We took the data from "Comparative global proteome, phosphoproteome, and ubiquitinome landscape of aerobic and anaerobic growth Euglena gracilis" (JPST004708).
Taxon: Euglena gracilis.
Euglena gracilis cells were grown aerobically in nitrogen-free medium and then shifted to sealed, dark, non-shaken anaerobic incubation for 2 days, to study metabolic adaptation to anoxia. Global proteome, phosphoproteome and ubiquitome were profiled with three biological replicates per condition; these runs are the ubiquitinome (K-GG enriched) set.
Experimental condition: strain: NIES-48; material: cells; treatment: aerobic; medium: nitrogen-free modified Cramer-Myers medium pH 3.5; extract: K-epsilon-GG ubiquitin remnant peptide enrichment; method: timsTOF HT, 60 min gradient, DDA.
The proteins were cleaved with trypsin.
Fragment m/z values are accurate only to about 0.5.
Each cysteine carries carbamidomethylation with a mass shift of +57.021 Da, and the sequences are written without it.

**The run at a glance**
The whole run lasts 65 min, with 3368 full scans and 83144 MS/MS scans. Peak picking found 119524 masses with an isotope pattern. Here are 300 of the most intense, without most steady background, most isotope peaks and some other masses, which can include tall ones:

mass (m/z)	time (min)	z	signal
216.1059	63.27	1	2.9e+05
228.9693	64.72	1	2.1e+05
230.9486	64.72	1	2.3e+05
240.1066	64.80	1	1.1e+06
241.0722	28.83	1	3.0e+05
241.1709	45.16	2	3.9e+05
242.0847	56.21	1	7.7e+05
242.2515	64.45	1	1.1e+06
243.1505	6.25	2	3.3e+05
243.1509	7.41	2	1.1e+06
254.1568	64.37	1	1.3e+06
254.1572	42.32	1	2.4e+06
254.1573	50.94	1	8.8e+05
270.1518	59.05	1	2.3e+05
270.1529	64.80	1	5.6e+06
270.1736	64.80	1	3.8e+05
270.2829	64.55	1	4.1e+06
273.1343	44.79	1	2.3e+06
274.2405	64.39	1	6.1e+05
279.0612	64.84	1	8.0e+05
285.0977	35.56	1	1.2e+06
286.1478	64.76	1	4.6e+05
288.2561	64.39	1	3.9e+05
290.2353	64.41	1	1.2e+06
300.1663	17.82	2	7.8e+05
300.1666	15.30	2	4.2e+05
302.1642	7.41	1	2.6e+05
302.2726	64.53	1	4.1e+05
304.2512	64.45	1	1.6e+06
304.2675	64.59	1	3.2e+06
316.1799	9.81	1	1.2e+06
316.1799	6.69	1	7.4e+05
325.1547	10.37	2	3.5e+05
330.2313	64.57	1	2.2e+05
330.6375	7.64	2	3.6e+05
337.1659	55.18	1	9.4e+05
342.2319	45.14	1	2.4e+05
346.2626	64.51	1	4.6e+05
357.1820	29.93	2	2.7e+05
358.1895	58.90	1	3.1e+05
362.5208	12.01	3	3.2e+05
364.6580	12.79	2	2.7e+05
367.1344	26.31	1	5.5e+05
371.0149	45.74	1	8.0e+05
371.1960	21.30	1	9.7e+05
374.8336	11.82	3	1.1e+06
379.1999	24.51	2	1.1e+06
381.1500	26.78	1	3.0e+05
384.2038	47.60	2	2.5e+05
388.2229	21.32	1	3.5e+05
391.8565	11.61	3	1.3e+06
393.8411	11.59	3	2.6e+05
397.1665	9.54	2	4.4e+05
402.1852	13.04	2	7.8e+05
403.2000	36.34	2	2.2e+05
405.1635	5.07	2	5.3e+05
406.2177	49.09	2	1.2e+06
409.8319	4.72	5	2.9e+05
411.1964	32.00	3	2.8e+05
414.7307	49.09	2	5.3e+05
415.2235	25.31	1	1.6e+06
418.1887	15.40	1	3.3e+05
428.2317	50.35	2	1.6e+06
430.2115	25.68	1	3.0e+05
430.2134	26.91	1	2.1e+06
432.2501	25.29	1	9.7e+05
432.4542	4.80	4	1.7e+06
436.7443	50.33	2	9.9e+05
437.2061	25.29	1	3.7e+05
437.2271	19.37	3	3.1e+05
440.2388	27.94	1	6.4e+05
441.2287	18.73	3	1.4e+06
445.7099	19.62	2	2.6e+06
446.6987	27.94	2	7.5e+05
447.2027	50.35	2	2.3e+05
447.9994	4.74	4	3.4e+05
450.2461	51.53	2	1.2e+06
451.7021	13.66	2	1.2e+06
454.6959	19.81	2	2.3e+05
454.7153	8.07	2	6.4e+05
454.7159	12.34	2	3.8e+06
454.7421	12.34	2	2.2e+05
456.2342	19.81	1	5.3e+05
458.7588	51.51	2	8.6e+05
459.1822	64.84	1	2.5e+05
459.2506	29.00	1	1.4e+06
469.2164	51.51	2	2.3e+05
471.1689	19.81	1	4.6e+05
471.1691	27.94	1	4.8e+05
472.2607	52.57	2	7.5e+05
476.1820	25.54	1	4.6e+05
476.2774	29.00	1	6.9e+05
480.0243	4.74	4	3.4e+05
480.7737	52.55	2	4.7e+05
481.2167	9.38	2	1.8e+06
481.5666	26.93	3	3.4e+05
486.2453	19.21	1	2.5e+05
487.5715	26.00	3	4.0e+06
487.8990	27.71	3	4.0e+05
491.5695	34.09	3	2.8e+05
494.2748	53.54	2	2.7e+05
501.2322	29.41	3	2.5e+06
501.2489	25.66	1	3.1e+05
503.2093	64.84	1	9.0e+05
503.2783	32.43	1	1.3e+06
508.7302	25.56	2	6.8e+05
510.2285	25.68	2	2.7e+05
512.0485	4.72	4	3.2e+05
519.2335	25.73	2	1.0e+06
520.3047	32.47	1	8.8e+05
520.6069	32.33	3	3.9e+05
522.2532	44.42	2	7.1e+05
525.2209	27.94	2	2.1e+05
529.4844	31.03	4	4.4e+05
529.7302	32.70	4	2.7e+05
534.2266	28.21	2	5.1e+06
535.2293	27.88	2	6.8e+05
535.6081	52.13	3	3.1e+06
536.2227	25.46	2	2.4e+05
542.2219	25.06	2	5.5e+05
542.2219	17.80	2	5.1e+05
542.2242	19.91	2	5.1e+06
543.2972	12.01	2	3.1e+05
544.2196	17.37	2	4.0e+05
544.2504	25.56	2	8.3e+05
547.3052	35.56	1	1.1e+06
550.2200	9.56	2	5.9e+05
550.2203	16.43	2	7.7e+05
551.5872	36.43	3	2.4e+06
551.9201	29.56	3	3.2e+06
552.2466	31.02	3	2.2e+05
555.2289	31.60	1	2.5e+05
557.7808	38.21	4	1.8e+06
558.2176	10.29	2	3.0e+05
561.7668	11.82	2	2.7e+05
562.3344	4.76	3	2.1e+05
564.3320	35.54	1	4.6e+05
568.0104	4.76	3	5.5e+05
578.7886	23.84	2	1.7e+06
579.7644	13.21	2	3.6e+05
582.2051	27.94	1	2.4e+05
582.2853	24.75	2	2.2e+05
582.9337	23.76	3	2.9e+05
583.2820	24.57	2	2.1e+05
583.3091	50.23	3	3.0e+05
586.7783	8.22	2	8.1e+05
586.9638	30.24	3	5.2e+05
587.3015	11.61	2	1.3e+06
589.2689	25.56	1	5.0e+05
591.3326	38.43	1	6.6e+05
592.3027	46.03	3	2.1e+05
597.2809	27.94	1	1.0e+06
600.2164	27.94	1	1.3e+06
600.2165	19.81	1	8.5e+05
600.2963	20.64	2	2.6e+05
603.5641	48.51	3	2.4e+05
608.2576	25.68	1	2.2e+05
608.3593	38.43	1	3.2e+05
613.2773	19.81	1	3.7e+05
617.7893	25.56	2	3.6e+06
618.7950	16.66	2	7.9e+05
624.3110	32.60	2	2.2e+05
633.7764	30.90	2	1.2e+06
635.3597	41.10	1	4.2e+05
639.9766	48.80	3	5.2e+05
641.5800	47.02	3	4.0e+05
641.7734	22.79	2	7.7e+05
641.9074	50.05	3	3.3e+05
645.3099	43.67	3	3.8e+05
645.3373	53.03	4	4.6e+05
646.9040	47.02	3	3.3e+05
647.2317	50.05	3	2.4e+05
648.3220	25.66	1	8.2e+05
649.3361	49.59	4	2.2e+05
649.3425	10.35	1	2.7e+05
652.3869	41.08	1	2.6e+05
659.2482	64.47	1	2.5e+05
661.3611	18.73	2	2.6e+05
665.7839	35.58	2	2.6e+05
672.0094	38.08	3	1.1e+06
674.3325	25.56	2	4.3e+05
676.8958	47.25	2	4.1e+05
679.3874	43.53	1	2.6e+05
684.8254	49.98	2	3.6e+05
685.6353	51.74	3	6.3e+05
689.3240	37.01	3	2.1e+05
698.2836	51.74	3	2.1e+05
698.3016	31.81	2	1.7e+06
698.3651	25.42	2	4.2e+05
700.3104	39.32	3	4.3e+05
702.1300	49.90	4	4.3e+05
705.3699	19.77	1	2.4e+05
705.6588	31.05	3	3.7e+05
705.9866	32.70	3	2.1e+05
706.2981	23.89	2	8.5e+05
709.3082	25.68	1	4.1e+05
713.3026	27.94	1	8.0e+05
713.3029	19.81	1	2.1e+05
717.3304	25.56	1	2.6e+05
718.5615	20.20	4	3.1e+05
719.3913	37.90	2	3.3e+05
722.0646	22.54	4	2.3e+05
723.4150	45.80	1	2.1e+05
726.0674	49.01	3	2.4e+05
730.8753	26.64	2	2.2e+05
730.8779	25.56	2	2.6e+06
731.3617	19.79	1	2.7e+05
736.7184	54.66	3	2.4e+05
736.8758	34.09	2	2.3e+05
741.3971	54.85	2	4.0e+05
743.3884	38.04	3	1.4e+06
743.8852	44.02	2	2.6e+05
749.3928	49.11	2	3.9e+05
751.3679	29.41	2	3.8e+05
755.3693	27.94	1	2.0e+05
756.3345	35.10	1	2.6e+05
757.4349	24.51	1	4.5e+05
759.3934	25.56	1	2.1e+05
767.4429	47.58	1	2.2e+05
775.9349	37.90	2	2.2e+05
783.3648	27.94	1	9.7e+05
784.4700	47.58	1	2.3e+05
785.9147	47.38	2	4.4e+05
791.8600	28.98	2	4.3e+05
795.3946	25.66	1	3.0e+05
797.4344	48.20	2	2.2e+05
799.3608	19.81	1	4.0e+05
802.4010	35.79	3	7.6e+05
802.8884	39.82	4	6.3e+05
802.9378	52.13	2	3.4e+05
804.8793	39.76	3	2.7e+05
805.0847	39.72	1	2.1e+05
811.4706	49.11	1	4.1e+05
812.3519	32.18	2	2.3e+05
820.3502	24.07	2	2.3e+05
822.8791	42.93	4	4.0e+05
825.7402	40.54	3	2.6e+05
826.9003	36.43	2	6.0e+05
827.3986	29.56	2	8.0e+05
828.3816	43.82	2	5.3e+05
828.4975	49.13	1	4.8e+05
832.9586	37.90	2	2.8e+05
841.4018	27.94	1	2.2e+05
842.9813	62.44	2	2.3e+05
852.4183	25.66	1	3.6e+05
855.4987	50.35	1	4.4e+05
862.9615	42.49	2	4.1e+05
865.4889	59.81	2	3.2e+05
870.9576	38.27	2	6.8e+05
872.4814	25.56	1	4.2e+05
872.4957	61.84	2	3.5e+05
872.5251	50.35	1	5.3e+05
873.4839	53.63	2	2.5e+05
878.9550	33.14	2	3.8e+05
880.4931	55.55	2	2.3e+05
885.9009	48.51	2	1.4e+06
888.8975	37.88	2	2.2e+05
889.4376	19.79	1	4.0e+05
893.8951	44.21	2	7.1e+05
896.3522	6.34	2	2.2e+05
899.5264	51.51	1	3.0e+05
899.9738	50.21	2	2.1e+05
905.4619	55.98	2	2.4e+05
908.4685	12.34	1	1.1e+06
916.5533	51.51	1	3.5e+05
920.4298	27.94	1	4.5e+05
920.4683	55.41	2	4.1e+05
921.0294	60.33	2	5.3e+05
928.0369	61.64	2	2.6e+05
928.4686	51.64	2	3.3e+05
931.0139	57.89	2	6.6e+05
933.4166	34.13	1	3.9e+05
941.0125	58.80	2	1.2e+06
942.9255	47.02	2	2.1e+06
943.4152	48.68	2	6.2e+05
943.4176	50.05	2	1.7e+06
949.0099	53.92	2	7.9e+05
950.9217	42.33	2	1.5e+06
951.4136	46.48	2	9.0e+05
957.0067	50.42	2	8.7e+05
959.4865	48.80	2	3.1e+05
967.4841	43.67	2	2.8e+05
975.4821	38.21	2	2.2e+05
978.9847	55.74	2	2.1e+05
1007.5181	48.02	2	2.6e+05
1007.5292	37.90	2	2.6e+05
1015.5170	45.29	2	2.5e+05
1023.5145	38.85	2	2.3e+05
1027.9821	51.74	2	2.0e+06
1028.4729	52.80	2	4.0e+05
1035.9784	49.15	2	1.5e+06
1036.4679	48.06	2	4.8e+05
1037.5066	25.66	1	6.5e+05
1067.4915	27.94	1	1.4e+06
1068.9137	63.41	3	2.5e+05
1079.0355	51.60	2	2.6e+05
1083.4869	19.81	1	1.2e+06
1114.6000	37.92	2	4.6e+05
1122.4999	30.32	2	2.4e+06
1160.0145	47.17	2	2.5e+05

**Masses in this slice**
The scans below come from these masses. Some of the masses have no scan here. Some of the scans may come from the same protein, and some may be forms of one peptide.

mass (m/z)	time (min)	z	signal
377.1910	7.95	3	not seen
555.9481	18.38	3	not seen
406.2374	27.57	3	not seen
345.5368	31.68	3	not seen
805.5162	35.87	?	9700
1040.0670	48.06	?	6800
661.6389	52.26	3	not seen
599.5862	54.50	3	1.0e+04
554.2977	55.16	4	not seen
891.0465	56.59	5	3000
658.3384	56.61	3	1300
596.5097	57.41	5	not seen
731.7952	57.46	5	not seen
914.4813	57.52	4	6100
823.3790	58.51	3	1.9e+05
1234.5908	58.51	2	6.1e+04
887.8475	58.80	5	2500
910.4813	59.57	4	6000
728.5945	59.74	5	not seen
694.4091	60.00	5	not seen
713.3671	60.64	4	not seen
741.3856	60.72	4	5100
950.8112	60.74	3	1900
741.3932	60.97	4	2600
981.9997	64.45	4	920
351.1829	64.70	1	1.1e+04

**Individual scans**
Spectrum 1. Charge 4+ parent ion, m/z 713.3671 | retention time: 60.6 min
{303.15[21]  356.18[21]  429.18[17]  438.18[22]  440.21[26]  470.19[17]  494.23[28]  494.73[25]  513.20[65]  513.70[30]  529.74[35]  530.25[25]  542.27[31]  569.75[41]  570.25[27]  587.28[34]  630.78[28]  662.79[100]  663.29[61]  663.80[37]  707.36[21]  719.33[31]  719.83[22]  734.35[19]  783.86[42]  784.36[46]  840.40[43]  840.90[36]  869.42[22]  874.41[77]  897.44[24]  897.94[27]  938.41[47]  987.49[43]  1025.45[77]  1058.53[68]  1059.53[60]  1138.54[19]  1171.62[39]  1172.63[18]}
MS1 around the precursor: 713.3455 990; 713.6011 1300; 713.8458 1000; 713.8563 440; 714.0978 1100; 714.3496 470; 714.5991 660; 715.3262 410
Fragment matches: 303.15 -> y3, 438.18 -> b8^2, 440.21 -> y4, 470.19 -> y8^2, 494.23 -> b9^2, 513.20 -> y9^2, 529.74 -> b10^2, 542.27 -> b5, 569.75 -> y10^2, 587.28 -> y5, 662.79 -> y11^2, 707.36 -> b13^2, 719.33 -> y12^2, 734.35 -> y6, 784.36 -> y13^2, 840.40 -> y14^2, 874.41 -> b8, 897.44 -> y15^2, 938.41 -> y8, 987.49 -> b9, 1025.45 -> y9, 1058.53 -> b10, 1138.54 -> y10, 1171.62 -> b11, 1172.63 -> b11+i
Suggested sequence: VFSAHFGQLAIIEIWLSGM(+15.99)FFHGAR
Reliability: 99%
From: Photosystem I P700 chlorophyll a apoprotein A1 (psaA, P19430, Euglena gracilis)

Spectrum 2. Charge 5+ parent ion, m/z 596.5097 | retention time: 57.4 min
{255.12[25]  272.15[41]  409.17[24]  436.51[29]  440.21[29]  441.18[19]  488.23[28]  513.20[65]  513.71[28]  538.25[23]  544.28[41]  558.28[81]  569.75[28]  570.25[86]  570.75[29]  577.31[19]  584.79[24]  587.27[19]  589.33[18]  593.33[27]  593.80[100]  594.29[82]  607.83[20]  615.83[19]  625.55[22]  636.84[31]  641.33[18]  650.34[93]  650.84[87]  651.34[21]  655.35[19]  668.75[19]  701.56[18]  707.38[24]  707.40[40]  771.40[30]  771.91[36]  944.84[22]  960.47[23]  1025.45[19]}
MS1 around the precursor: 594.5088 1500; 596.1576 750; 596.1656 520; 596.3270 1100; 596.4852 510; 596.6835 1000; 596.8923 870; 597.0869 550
Compared with scan 1, the neutral mass is about 128.07 Da heavier. Recurring here: that scan's y4, y5, y9, y9^2 and y10^2. Moved by the same mass, divided by the ion's charge: that scan's b9^2 to 558.28 (b10^2 here), b10^2 to 593.80 (b11^2 here).
Fragment matches: 409.17 -> b7^2, 440.21 -> y4, 513.20 -> y9^2, 558.28 -> b10^2, 569.75 -> y10^2, 587.27 -> y5, 593.80 -> b11^2, 650.34 -> b12^2, 707.40 -> b13^2, 771.91 -> b14^2, 1025.45 -> y9
Suggested sequence: KVFSAHFGQLAIIEIWLSGM(+15.99)FFHGAR
Reliability: 90%
From: Photosystem I P700 chlorophyll a apoprotein A1 (psaA, P19430, Euglena gracilis)

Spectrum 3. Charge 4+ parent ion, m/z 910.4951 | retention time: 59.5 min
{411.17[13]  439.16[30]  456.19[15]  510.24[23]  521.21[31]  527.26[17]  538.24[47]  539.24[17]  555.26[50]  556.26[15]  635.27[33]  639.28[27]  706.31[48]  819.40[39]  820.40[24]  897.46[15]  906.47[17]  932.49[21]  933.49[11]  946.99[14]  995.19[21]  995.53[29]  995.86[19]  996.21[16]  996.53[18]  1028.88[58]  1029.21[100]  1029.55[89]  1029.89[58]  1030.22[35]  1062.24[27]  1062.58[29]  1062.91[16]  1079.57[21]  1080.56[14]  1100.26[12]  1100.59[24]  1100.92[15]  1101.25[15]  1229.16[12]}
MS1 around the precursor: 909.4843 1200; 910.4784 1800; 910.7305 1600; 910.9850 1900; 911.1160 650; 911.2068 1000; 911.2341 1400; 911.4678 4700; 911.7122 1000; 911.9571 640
Fragment matches: 439.16 -> b5-NH3, 456.19 -> b5, 527.26 -> a6, 538.24 -> b6-NH3, 539.24 -> b6-NH3+i, 555.26 -> b6, 556.26 -> b6+i, 635.27 -> y5, 639.28 -> b7-NH3, 706.31 -> y6, 819.40 -> y7, 820.40 -> y7+i, 932.49 -> y8, 933.49 -> y8+i, 995.53 -> y27^3, 1029.21 -> y28^3, 1062.24 -> y29^3, 1079.57 -> y9, 1080.56 -> y9+i, 1100.26 -> y30^3, 1229.16 -> y22^2
Suggested sequence: GGLNNVTGGLWLTDVAHHHLALAVLFILAGHMYK
Reliability: 90%
From: Photosystem I P700 chlorophyll a apoprotein A1 (psaA, P19430, Euglena gracilis)

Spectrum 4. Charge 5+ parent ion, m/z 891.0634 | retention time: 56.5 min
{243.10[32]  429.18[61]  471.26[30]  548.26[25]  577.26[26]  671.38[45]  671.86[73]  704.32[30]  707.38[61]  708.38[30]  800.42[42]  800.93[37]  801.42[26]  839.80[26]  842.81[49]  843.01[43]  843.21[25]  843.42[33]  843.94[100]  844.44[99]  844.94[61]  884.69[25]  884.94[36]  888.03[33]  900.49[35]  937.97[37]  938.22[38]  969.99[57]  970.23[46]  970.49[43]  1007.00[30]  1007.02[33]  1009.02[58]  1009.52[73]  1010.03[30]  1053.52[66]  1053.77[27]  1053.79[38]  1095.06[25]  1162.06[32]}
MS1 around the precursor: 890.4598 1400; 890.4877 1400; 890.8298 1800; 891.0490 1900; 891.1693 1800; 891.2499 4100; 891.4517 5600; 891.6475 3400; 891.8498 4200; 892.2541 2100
Fragment matches: 243.10 -> b2, 429.18 -> b3, 471.26 -> y4, 548.26 -> a4, 671.38 -> y6, 704.32 -> b5, 800.42 -> y14^2 or b6-H2O, 843.94 -> y15^2, 900.49 -> y16^2 or b7-NH3, 1009.02 -> y18^2, 1162.06 -> b20^2
Suggested sequence: LEWFQNVESM(+15.99)LNHHLSGLLGLGCLSWAGHQIHVSLPINK
Reliability: 90%
From: Photosystem I P700 chlorophyll a apoprotein A1 (psaA, P19430, Euglena gracilis)

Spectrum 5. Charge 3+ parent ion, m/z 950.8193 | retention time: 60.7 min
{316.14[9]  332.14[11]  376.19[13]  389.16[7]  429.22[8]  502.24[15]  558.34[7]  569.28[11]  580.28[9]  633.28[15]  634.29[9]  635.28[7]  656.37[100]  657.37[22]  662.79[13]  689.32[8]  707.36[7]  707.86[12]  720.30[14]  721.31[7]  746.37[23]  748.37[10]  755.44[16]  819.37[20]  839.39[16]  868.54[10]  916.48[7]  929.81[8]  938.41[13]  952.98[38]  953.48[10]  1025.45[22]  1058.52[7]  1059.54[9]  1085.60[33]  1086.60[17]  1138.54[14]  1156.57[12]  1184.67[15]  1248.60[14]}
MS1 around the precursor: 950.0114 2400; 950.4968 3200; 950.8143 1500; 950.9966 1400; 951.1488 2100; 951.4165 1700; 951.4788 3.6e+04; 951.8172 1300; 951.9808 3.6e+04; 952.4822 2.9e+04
The same neutral mass as scan 1, at another charge and at about the same time. Shared peaks include scan 1's b10, b13^2, y8, y9, y10 and y11^2.
Fragment matches: 316.14 -> b3-H2O, 569.28 -> y5-H2O, 662.79 -> y11^2, 689.32 -> b6, 707.86 -> b13^2, 746.37 -> b7, 938.41 -> y8, 1025.45 -> y9, 1058.52 -> b10, 1059.54 -> b19^2, 1138.54 -> y10
Suggested sequence: VFSAHFGQLAIIEIWLSGM(+15.99)FFHGAR
Reliability: 90%
From: Photosystem I P700 chlorophyll a apoprotein A1 (psaA, P19430, Euglena gracilis)

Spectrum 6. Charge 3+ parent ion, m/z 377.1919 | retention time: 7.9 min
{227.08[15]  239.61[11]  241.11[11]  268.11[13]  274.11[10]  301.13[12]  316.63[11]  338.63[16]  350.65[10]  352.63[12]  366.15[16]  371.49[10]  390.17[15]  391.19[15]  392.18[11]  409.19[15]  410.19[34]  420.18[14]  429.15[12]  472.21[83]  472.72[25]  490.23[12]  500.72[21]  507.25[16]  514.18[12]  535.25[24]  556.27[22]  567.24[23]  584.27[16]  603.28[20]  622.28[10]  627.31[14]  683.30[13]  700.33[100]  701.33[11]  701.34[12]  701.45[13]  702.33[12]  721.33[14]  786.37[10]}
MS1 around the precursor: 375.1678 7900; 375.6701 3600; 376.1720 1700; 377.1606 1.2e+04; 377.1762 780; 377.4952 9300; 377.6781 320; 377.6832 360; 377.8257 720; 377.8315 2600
Fragment matches: 274.11 -> b2, 350.65 -> y6^2, 371.49 -> precursor-H2O^3, 409.19 -> y3, 472.21 -> y8^2, 584.27 -> b5, 603.28 -> y5, 700.33 -> y6, 701.33 -> y6+i, 721.33 -> b6
Suggested sequence: WSRPGHFSR
Reliability: 99%
From: Photosystem I P700 chlorophyll a apoprotein A1 (psaA, P19430, Euglena gracilis)

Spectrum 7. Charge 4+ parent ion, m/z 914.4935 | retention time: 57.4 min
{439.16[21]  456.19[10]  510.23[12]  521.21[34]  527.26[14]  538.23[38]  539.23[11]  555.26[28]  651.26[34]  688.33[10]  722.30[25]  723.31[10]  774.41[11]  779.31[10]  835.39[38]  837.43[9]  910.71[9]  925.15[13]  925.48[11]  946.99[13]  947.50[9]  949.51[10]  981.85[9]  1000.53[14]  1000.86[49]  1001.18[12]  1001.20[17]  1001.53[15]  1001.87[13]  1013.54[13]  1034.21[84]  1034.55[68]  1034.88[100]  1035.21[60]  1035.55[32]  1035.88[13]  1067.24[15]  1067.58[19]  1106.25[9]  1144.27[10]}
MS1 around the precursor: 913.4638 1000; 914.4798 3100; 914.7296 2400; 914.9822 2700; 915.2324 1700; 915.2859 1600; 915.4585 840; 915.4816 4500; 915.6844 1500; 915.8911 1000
Against scan 3, the neutral mass is about 15.99 Da heavier. Recurring here: scan 3's b5 and b6. Shifted by that mass, divided by the ion's charge: that scan's y5 to 651.26, y6 to 722.30, y7 to 835.39, y27^3 to 1000.86, y28^3 to 1034.21.
Fragment matches: 439.16 -> b5-NH3 or y3-H2O, 456.19 -> b5, 527.26 -> a6, 538.23 -> b6-NH3, 539.23 -> b6-NH3+i, 555.26 -> b6, 651.26 -> y5, 722.30 -> y6, 723.31 -> y6+i, 835.39 -> y7, 925.15 -> y24^3, 1000.86 -> y27^3, 1034.21 -> y28^3, 1067.24 -> b31^3 or y29^3
Suggested sequence: GGLNNVTGGLWLTDVAHHHLALAVLFILAGHM(+15.99)YK
Reliability: 85%
Alternatives: another sequence or form 15%
From: Photosystem I P700 chlorophyll a apoprotein A1 (psaA, P19430, Euglena gracilis)

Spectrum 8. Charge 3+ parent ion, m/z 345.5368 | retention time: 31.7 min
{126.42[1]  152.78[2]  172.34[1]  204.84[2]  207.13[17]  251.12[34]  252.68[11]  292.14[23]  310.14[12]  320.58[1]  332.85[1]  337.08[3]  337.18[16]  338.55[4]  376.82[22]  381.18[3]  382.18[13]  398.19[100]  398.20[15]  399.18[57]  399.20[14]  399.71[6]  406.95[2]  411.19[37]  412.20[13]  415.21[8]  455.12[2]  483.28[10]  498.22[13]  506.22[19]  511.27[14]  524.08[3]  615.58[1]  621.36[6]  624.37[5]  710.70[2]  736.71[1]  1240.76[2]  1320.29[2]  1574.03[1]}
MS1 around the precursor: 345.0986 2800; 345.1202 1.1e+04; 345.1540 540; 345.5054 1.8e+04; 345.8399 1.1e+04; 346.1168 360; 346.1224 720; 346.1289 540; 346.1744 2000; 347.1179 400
Fragment matches: 251.12 -> b2, 292.14 -> y2-H2O, 310.14 -> y2, 381.18 -> b3-NH3, 398.19 -> b3, 411.19 -> y3, 412.20 -> y3+i, 483.28 -> a4, 506.22 -> y4-H2O, 511.27 -> b4, 524.08 -> y4, 624.37 -> b5
Suggested sequence: IHFILTYK
Reliability: 99%
From: Calreticulin (Q9ZNY3, Euglena gracilis)

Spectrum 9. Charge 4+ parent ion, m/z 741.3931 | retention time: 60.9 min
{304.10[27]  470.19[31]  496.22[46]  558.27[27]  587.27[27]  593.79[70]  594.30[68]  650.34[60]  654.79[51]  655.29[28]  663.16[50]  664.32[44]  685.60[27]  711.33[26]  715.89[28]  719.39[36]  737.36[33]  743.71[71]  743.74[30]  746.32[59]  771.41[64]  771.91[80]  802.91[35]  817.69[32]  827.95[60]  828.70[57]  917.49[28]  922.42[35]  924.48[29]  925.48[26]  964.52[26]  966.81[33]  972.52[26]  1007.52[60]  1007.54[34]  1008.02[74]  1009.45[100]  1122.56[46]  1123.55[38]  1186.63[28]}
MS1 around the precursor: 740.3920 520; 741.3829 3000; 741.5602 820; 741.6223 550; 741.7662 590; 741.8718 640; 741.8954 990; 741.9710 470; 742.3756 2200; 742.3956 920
Compared with scan 2, the neutral mass is about 15.97 Da lighter. Shared peaks include that scan's b10^2, b11^2, b12^2, b14^2 and y5. Shifted by that mass: that scan's y9 to 1009.45.
Fragment matches: 558.27 -> b10^2, 587.27 -> y5, 593.79 -> b11^2, 650.34 -> b12^2, 655.29 -> y11^2, 711.33 -> y12^2, 771.91 -> b14^2, 827.95 -> b15^2, 922.42 -> y8, 924.48 -> y16^2, 1009.45 -> y9, 1122.56 -> y10, 1123.55 -> y10+i, 1186.63 -> b11
Suggested sequence: KVFSAHFGQLAIIEIWLSGMFFHGAR
Reliability: 90%
From: Photosystem I P700 chlorophyll a apoprotein A1 (psaA, P19430, Euglena gracilis)

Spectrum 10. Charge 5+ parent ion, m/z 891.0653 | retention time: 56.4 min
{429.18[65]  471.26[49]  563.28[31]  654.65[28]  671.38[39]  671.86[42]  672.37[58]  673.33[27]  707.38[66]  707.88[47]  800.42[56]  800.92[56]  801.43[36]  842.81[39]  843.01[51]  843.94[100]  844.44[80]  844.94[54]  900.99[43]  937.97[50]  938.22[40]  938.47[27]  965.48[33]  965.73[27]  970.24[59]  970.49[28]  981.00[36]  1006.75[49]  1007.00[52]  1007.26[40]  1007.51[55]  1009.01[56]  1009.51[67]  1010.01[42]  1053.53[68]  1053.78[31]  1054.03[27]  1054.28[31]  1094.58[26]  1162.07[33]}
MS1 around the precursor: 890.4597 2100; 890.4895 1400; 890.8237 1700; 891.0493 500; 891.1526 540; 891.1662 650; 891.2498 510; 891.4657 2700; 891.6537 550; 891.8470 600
Same precursor as scan 4 and at about the same time. Recurring here: that scan's b3, b20^2, y4 and y6.
Fragment matches: 429.18 -> b3, 471.26 -> y4, 671.38 -> y6, 1094.58 -> y20^2, 1162.07 -> b20^2
Suggested sequence: LEWFQNVESM(+15.99)LNHHLSGLLGLGCLSWAGHQIHVSLPINK
Reliability: 90%
From: Photosystem I P700 chlorophyll a apoprotein A1 (psaA, P19430, Euglena gracilis)

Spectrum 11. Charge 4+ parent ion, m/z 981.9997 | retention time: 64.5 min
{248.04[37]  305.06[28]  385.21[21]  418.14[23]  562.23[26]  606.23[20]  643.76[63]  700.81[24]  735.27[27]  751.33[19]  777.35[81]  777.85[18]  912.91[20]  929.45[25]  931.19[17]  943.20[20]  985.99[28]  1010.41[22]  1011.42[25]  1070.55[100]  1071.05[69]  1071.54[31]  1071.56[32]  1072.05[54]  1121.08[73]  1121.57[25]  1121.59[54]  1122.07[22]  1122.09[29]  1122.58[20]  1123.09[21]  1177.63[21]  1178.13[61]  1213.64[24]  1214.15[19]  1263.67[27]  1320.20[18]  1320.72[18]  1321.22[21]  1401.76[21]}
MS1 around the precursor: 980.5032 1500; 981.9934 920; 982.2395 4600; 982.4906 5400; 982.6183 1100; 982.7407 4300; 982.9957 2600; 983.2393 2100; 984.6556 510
Fragment matches: 248.04 -> b2, 305.06 -> b3, 418.14 -> b4, 562.23 -> b10^2, 606.23 -> b6, 643.76 -> b11^2, 735.27 -> b7, 912.91 -> b17-H2O^2, 985.99 -> y16^2, 1010.41 -> b9, 1070.55 -> y18^2, 1121.08 -> y19^2, 1177.63 -> y20^2, 1213.64 -> y21^2, 1263.67 -> y22^2, 1320.20 -> y23^2, 1401.76 -> y24^2
Suggested sequence: SCGITSEFQLYITALTGLIFSAVLFFAGWFHYHK
Reliability: 90%
From: Photosystem I P700 chlorophyll a apoprotein A1 (psaA, P19430, Euglena gracilis)

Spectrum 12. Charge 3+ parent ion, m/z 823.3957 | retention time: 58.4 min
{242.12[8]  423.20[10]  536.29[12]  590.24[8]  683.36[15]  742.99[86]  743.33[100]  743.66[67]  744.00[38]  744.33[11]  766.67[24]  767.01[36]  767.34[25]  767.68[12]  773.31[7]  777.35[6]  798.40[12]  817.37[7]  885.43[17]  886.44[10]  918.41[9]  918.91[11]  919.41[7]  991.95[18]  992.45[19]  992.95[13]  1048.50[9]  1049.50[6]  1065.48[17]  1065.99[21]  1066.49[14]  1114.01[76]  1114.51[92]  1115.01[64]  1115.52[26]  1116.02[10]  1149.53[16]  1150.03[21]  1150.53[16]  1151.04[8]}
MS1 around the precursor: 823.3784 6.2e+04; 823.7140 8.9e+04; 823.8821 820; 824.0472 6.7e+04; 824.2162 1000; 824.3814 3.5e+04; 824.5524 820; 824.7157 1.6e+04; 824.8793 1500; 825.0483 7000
Fragment matches: 242.12 -> b3, 423.20 -> y3, 536.29 -> y4, 683.36 -> y5, 743.33 -> y17^3, 767.01 -> y18^3, 798.40 -> y6, 817.37 -> precursor-H2O^3, 885.43 -> y7, 886.44 -> y7+i, 918.91 -> y14^2, 992.45 -> y15^2, 1048.50 -> y8, 1049.50 -> y8+i, 1065.99 -> y16^2, 1114.51 -> y17^2, 1150.03 -> y18^2
Suggested sequence: GLAPFFTFHWSEYSDFLTFR
Reliability: 99%
From: Photosystem I P700 chlorophyll a apoprotein A1 (psaA, P19430, Euglena gracilis)

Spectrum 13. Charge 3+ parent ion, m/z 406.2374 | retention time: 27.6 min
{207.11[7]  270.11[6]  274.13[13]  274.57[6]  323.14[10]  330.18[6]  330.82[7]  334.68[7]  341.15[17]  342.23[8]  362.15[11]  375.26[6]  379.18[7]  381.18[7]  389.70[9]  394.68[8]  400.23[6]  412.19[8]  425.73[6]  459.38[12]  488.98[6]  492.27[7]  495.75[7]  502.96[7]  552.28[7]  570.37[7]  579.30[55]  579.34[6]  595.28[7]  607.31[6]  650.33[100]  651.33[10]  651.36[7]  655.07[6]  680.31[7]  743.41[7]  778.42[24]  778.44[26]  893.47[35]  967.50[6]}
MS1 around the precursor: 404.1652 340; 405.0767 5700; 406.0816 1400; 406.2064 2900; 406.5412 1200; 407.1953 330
Fragment matches: 362.15 -> y3-NH3, 379.18 -> y3, 389.70 -> y7^2, 492.27 -> y4, 495.75 -> y9^2, 552.28 -> y10^2, 579.30 -> y5, 650.33 -> y6, 651.33 -> y6+i, 778.44 -> y7, 893.47 -> y8
Suggested sequence: LIPDKASLGFR
Reliability: 99%
From: Photosystem I P700 chlorophyll a apoprotein A1 (psaA, P19430, Euglena gracilis)

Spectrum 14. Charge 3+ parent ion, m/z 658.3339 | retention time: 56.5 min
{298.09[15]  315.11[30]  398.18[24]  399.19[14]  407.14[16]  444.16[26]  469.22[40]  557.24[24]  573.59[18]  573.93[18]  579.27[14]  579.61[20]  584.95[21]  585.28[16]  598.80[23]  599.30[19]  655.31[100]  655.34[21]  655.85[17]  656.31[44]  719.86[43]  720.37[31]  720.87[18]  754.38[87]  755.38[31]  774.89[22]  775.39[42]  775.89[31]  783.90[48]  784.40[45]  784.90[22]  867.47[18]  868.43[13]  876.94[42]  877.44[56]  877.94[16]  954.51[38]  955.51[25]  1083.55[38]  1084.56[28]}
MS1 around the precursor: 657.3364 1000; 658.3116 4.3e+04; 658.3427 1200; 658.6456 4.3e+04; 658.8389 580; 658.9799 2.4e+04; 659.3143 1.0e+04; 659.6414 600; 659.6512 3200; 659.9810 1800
Fragment matches: 398.18 -> y3, 407.14 -> b3, 469.22 -> y4, 584.95 -> y14^3, 598.80 -> y10^2, 655.31 -> y5, 655.85 -> y11^2, 719.86 -> y12^2, 754.38 -> y6, 755.38 -> y6+i, 774.89 -> y13-H2O^2, 783.90 -> y13^2, 867.47 -> y7, 877.44 -> y14^2, 954.51 -> y8, 955.51 -> y8+i, 1083.55 -> y9, 1084.56 -> y9+i
Suggested sequence: GYWQELIESIVWAHNK
Reliability: 99%
From: Photosystem I P700 chlorophyll a apoprotein A1 (psaA, P19430, Euglena gracilis)

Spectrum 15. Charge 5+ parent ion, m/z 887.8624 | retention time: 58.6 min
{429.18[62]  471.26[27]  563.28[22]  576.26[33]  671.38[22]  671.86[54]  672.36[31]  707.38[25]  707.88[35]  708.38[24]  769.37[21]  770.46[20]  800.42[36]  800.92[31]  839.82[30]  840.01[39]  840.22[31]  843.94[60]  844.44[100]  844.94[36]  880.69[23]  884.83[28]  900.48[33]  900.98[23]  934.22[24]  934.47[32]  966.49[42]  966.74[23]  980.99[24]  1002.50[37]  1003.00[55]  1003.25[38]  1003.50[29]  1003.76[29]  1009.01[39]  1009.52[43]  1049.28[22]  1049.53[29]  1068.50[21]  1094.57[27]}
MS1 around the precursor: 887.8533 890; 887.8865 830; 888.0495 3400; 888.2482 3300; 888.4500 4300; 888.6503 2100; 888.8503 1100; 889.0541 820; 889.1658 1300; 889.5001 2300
Against scan 4, the neutral mass is about 16.01 Da lighter. Shared peaks include that scan's b3, y4, y6 and y18^2.
Fragment matches: 429.18 -> b3, 471.26 -> y4, 576.26 -> b4, 671.38 -> y6, 707.38 -> y13^2, 769.37 -> b20^3, 800.42 -> y14^2 or b6-H2O, 900.48 -> y16^2 or b7-NH3, 1009.01 -> y18^2, 1068.50 -> b18^2, 1094.57 -> y20^2
Suggested sequence: LEWFQNVESMLNHHLSGLLGLGCLSWAGHQIHVSLPINK
Reliability: 90%
From: Photosystem I P700 chlorophyll a apoprotein A1 (psaA, P19430, Euglena gracilis)

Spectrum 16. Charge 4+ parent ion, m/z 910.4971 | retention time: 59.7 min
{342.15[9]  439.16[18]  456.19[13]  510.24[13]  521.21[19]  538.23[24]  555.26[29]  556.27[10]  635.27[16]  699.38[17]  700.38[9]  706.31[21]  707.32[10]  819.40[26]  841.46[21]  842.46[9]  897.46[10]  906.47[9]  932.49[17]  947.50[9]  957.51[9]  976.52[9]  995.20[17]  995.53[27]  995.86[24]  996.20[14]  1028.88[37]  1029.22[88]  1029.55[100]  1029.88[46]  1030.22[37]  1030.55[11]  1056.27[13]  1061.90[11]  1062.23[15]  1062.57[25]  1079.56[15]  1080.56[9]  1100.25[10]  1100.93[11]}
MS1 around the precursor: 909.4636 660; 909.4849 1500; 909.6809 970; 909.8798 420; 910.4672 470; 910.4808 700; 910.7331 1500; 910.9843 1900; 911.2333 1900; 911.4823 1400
The same precursor as scan 3 and at about the same time. The peaks in common include scan 3's y6, y7, y8, y9, y27^3, y28^3, y29^3 and y30^3.
Fragment matches: 342.15 -> b4, 439.16 -> b5-NH3, 456.19 -> b5, 538.23 -> b6-NH3, 555.26 -> b6, 556.27 -> b6+i, 635.27 -> y5, 706.31 -> y6, 707.32 -> y6+i, 819.40 -> y7, 932.49 -> y8, 957.51 -> y25^3, 976.52 -> y26^3, 995.53 -> y27^3, 1029.22 -> y28^3, 1062.23 -> y29^3, 1079.56 -> y9, 1080.56 -> y9+i, 1100.25 -> y30^3
Suggested sequence: GGLNNVTGGLWLTDVAHHHLALAVLFILAGHMYK
Reliability: 90%
From: Photosystem I P700 chlorophyll a apoprotein A1 (psaA, P19430, Euglena gracilis)

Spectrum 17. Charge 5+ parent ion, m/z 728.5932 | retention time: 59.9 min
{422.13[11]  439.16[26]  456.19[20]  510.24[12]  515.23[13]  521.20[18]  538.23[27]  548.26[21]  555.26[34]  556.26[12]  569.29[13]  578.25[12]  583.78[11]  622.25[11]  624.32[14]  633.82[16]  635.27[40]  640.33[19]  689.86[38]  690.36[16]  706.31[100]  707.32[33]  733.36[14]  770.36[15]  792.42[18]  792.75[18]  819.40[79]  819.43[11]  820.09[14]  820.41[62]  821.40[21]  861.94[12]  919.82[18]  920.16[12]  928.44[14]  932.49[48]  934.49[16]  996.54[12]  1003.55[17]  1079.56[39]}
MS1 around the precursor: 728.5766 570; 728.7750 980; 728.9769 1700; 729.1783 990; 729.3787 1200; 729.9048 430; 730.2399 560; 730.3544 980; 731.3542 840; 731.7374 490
Same neutral mass as scan 3, in a different charge state and at about the same time. Recurring here: scan 3's b5, b6, y5, y6, y7, y8 and y9.
Fragment matches: 439.16 -> b5-NH3, 456.19 -> b5, 538.23 -> b6-NH3, 555.26 -> b6, 556.26 -> b6+i, 578.25 -> y4, 635.27 -> y5, 706.31 -> y6, 707.32 -> y6+i, 770.36 -> b9, 819.40 -> y7, 820.09 -> y22^3, 919.82 -> y24^3, 932.49 -> y8, 1079.56 -> y9
Suggested sequence: GGLNNVTGGLWLTDVAHHHLALAVLFILAGHMYK
Reliability: 90%
From: Photosystem I P700 chlorophyll a apoprotein A1 (psaA, P19430, Euglena gracilis)

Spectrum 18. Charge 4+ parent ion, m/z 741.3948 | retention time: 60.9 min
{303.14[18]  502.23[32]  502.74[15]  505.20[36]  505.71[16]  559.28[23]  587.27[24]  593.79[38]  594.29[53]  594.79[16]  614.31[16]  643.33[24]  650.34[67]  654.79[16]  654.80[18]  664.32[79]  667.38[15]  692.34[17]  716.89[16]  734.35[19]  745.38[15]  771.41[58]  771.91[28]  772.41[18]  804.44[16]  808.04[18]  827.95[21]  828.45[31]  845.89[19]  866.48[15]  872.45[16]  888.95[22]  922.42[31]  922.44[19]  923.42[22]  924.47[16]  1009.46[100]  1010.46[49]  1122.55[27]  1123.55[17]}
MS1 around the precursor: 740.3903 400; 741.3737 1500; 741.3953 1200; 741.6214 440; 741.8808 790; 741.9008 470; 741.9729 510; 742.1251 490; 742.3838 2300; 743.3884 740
Same precursor as scan 9 and at about the same time. The peaks in common include scan 9's b12^2, b14^2, y5, y8, y9 and y10.
Fragment matches: 303.14 -> y3, 502.23 -> b9^2, 505.20 -> y9^2, 587.27 -> y5, 594.29 -> b11^2, 650.34 -> b12^2, 654.79 -> y11^2 or y17^3, 734.35 -> y6, 771.41 -> b14^2, 828.45 -> b15^2, 888.95 -> y15^2, 922.42 -> y8, 1009.46 -> y9, 1010.46 -> y9+i, 1122.55 -> y10, 1123.55 -> y10+i
Suggested sequence: KVFSAHFGQLAIIEIWLSGMFFHGAR
Reliability: 90%
From: Photosystem I P700 chlorophyll a apoprotein A1 (psaA, P19430, Euglena gracilis)

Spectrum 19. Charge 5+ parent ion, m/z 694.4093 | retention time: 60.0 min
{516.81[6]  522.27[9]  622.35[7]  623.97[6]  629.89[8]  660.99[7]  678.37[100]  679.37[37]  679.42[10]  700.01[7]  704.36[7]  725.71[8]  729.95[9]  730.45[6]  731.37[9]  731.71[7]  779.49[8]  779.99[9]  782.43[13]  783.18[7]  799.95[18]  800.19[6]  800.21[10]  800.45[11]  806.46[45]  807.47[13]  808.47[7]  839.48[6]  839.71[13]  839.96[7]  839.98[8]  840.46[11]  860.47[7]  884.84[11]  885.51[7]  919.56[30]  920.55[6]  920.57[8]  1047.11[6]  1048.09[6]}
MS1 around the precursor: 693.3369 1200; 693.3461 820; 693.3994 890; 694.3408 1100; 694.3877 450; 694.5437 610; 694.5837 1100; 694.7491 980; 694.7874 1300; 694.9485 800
Fragment matches: 516.81 -> y9^2, 522.27 -> y4, 629.89 -> y11^2, 678.37 -> y6, 679.37 -> y6+i, 729.95 -> y13^2, 779.49 -> y14^2, 806.46 -> y7, 807.47 -> y7+i, 884.84 -> y23^3, 919.56 -> y8, 920.55 -> y8+i
Suggested sequence: LGTADFLVHHIHAFTIHVTVLILLKGVLFSR
Reliability: 90%
From: Photosystem I P700 chlorophyll a apoprotein A1 (psaA, P19430, Euglena gracilis)

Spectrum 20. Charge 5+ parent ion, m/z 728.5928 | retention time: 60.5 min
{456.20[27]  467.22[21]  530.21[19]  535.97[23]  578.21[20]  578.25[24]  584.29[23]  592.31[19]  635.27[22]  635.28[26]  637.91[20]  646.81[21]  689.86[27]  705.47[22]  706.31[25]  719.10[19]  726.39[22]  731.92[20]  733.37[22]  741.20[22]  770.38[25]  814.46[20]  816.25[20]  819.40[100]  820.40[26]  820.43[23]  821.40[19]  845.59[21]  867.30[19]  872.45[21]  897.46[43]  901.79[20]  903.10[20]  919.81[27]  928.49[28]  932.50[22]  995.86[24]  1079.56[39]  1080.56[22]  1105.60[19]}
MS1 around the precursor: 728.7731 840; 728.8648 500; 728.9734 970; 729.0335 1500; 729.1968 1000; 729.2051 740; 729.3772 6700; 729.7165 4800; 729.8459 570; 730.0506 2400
The same precursor as scan 17. Recurring here: that scan's b9, y4, y5, y6, y7, y8, y9 and y24^3.
Fragment matches: 456.20 -> b5, 578.25 -> y4, 635.28 -> y5, 706.31 -> y6, 770.38 -> b9, 819.40 -> y7, 820.40 -> y7+i, 897.46 -> b26-H2O^3 or b26-NH3^3, 919.81 -> y24^3, 932.50 -> y8, 1079.56 -> y9, 1080.56 -> y9+i
Suggested sequence: GGLNNVTGGLWLTDVAHHHLALAVLFILAGHMYK
Reliability: 90%
From: Photosystem I P700 chlorophyll a apoprotein A1 (psaA, P19430, Euglena gracilis)

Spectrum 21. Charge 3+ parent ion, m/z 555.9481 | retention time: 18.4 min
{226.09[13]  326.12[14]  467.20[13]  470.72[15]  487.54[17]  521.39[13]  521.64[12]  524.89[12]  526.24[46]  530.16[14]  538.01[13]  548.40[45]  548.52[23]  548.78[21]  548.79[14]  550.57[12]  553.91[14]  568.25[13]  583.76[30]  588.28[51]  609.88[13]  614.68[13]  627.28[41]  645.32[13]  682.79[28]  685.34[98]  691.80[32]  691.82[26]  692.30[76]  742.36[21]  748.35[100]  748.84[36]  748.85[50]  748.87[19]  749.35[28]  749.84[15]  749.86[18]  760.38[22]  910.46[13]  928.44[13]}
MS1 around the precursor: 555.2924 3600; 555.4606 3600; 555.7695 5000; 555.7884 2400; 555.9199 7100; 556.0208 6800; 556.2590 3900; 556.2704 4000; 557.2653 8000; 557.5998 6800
Fragment matches: 526.24 -> y5, 583.76 -> y11^2, 627.28 -> y6, 682.79 -> b14-H2O^2 or y13-H2O^2, 691.80 -> y13^2 or b14^2, 748.35 -> y14^2, 760.38 -> b15^2, 928.44 -> y9
Suggested sequence: GLLESHTGPFTGQGHK
Reliability: 90%
From: Photosystem I P700 chlorophyll a apoprotein A1 (psaA, P19430, Euglena gracilis)

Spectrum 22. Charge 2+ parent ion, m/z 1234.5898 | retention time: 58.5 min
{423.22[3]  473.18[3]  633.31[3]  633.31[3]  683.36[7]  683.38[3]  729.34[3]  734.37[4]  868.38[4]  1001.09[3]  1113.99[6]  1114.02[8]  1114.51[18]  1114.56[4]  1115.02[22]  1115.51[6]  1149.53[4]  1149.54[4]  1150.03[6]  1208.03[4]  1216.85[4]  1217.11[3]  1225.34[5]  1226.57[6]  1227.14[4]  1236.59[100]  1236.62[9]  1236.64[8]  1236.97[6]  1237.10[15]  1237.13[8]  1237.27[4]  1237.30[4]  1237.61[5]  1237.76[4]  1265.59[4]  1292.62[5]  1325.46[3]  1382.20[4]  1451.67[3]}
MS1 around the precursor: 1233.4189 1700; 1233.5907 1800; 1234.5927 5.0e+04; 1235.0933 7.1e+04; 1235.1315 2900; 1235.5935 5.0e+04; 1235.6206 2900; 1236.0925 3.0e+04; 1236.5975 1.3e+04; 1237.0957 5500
Same neutral mass as scan 12, at another charge and at about the same time. Shared peaks include that scan's y3, y5, y17^2 and y18^2.
Fragment matches: 423.22 -> y3, 633.31 -> b6, 683.36 -> y5, 734.37 -> b7, 1114.51 -> y17^2, 1149.54 -> y18^2
Suggested sequence: GLAPFFTFHWSEYSDFLTFR
Reliability: 90%
From: Photosystem I P700 chlorophyll a apoprotein A1 (psaA, P19430, Euglena gracilis)

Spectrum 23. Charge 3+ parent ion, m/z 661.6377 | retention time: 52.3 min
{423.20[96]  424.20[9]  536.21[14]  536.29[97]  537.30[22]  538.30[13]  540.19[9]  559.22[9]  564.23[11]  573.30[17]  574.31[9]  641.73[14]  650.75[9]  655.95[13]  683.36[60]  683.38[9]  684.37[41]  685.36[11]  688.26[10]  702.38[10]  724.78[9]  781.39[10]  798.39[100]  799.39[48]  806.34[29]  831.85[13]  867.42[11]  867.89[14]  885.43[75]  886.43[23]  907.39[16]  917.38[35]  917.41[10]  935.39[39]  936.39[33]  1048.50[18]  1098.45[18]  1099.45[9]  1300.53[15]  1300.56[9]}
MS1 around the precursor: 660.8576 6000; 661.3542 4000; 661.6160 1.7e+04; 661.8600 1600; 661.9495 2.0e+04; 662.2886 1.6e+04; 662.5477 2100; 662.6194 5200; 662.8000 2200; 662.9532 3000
Relative to scan 12, the neutral mass is about 485.27 Da lighter. Recurring here: scan 12's y3, y4, y5, y6, y7 and y8.
Fragment matches: 423.20 -> y3, 424.20 -> y3+i, 536.29 -> y4, 537.30 -> y4+i, 641.73 -> b10-H2O^2, 650.75 -> b10^2, 655.95 -> precursor-H2O^3, 683.36 -> y5, 724.78 -> b11^2, 798.39 -> y6, 799.39 -> y6+i, 806.34 -> b6, 831.85 -> b13^2, 867.89 -> y13^2, 885.43 -> y7, 886.43 -> y7+i, 917.38 -> b7-H2O, 935.39 -> b7, 1048.50 -> y8, 1098.45 -> b8, 1099.45 -> b8+i, 1300.53 -> b10
Suggested sequence: FTFHWSEYSDFLTFR
Reliability: 99%
From: Photosystem I P700 chlorophyll a apoprotein A1 (psaA, P19430, Euglena gracilis)

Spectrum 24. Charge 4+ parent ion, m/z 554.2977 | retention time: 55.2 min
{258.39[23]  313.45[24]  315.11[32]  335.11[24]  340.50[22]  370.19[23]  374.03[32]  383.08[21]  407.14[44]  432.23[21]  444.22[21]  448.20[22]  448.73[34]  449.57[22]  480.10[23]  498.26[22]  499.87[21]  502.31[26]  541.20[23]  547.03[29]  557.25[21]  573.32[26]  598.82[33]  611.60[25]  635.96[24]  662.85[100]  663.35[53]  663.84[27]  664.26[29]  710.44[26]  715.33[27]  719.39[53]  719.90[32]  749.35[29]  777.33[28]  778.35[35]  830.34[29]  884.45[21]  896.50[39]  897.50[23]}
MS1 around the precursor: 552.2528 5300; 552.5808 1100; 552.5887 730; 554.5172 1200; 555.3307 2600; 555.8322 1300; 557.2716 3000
Against scan 14, this peptide measures about 241.18 Da heavier. The peaks in common include scan 14's b3. Shifted by that mass, divided by the ion's charge: scan 14's y4 to 710.44 (y6 here), y5 to 896.50 (y7 here), y10^2 to 719.39 (y12^2 here).
Fragment matches: 370.19 -> y3-H2O or y9^3, 407.14 -> b3, 448.73 -> y7^2, 480.10 -> y12^3, 498.26 -> y8^2, 502.31 -> y4, 598.82 -> y10^2, 662.85 -> y11^2, 710.44 -> y6, 719.39 -> y12^2, 749.35 -> a6, 777.33 -> b6, 896.50 -> y7, 897.50 -> y7+i
Suggested sequence: GYWQELIESIVWAHNKLK
Reliability: 99%
From: Photosystem I P700 chlorophyll a apoprotein A1 (psaA, P19430, Euglena gracilis)

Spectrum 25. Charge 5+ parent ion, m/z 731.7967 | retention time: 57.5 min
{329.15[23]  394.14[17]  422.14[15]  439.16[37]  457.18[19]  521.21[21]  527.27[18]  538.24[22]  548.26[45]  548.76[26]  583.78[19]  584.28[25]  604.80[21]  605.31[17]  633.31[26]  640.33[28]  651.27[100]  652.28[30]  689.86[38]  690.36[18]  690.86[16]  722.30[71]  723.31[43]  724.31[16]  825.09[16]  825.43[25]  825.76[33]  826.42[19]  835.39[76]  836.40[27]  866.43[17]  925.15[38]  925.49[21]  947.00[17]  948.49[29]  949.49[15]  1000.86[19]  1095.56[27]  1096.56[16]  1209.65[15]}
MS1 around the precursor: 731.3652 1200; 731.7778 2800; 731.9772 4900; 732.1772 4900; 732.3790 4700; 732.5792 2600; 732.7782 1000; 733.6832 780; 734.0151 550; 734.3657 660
The same neutral mass as scan 7, at another charge and at about the same time. Shared peaks include scan 7's y5, y6, y7, y24^3 and y27^3.
Fragment matches: 439.16 -> y3-H2O or b5-NH3, 457.18 -> y3, 527.27 -> a6, 538.24 -> b6-NH3, 548.26 -> y9^2, 604.80 -> y10^2, 651.27 -> y5, 652.28 -> y5+i, 689.86 -> y12^2, 722.30 -> y6, 723.31 -> y6+i, 825.43 -> y22^3, 835.39 -> y7, 836.40 -> y7+i, 866.43 -> b10-NH3, 925.15 -> y24^3, 948.49 -> y8, 949.49 -> y8+i, 1000.86 -> y27^3, 1095.56 -> y9, 1096.56 -> y9+i
Suggested sequence: GGLNNVTGGLWLTDVAHHHLALAVLFILAGHM(+15.99)YK
Reliability: 90%
From: Photosystem I P700 chlorophyll a apoprotein A1 (psaA, P19430, Euglena gracilis)

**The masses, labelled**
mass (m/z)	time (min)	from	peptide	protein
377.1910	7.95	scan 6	WSRPGHFSR	psaA
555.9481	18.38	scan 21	GLLESHTGPFTGQGHK	psaA
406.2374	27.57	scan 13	LIPDKASLGFR	psaA
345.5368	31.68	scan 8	IHFILTYK	Calreticulin (Q9ZNY3)
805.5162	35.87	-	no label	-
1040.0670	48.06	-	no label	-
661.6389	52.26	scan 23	FTFHWSEYSDFLTFR	psaA
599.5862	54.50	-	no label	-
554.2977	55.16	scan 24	GYWQELIESIVWAHNKLK	psaA
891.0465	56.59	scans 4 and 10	LEWFQNVESM(+15.99)LNHHLSGLLGLGCLSWAGHQIHVSLPINK	psaA
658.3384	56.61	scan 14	GYWQELIESIVWAHNK	psaA
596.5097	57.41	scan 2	KVFSAHFGQLAIIEIWLSGM(+15.99)FFHGAR	psaA
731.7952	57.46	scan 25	GGLNNVTGGLWLTDVAHHHLALAVLFILAGHM(+15.99)YK	psaA
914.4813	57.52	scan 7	GGLNNVTGGLWLTDVAHHHLALAVLFILAGHM(+15.99)YK	psaA
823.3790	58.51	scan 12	GLAPFFTFHWSEYSDFLTFR	psaA
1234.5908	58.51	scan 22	GLAPFFTFHWSEYSDFLTFR	psaA
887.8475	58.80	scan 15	LEWFQNVESMLNHHLSGLLGLGCLSWAGHQIHVSLPINK	psaA
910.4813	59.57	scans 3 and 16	GGLNNVTGGLWLTDVAHHHLALAVLFILAGHMYK	psaA
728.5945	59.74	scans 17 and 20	GGLNNVTGGLWLTDVAHHHLALAVLFILAGHMYK	psaA
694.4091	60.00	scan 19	LGTADFLVHHIHAFTIHVTVLILLKGVLFSR	psaA
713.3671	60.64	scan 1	VFSAHFGQLAIIEIWLSGM(+15.99)FFHGAR	psaA
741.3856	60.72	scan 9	KVFSAHFGQLAIIEIWLSGMFFHGAR	psaA
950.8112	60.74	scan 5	VFSAHFGQLAIIEIWLSGM(+15.99)FFHGAR	psaA
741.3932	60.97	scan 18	KVFSAHFGQLAIIEIWLSGMFFHGAR	psaA
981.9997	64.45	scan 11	SCGITSEFQLYITALTGLIFSAVLFFAGWFHYHK	psaA
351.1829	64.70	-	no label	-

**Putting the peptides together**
- Scans 1, 2, 3, 4, 5, 6, 7, 9, 10, 11, 12, 13, 14, 15, 16, 17, 18, 19, 20, 21, 22, 23, 24 and 25: 13 peptides of Photosystem I P700 chlorophyll a apoprotein A1 (psaA, P19430, Euglena gracilis). These scans cover residues 29-37, 72-97, 150-183, 188-226, 260-313, 324-339, 528-558, 562-572 and 691-708 of its 751 residues.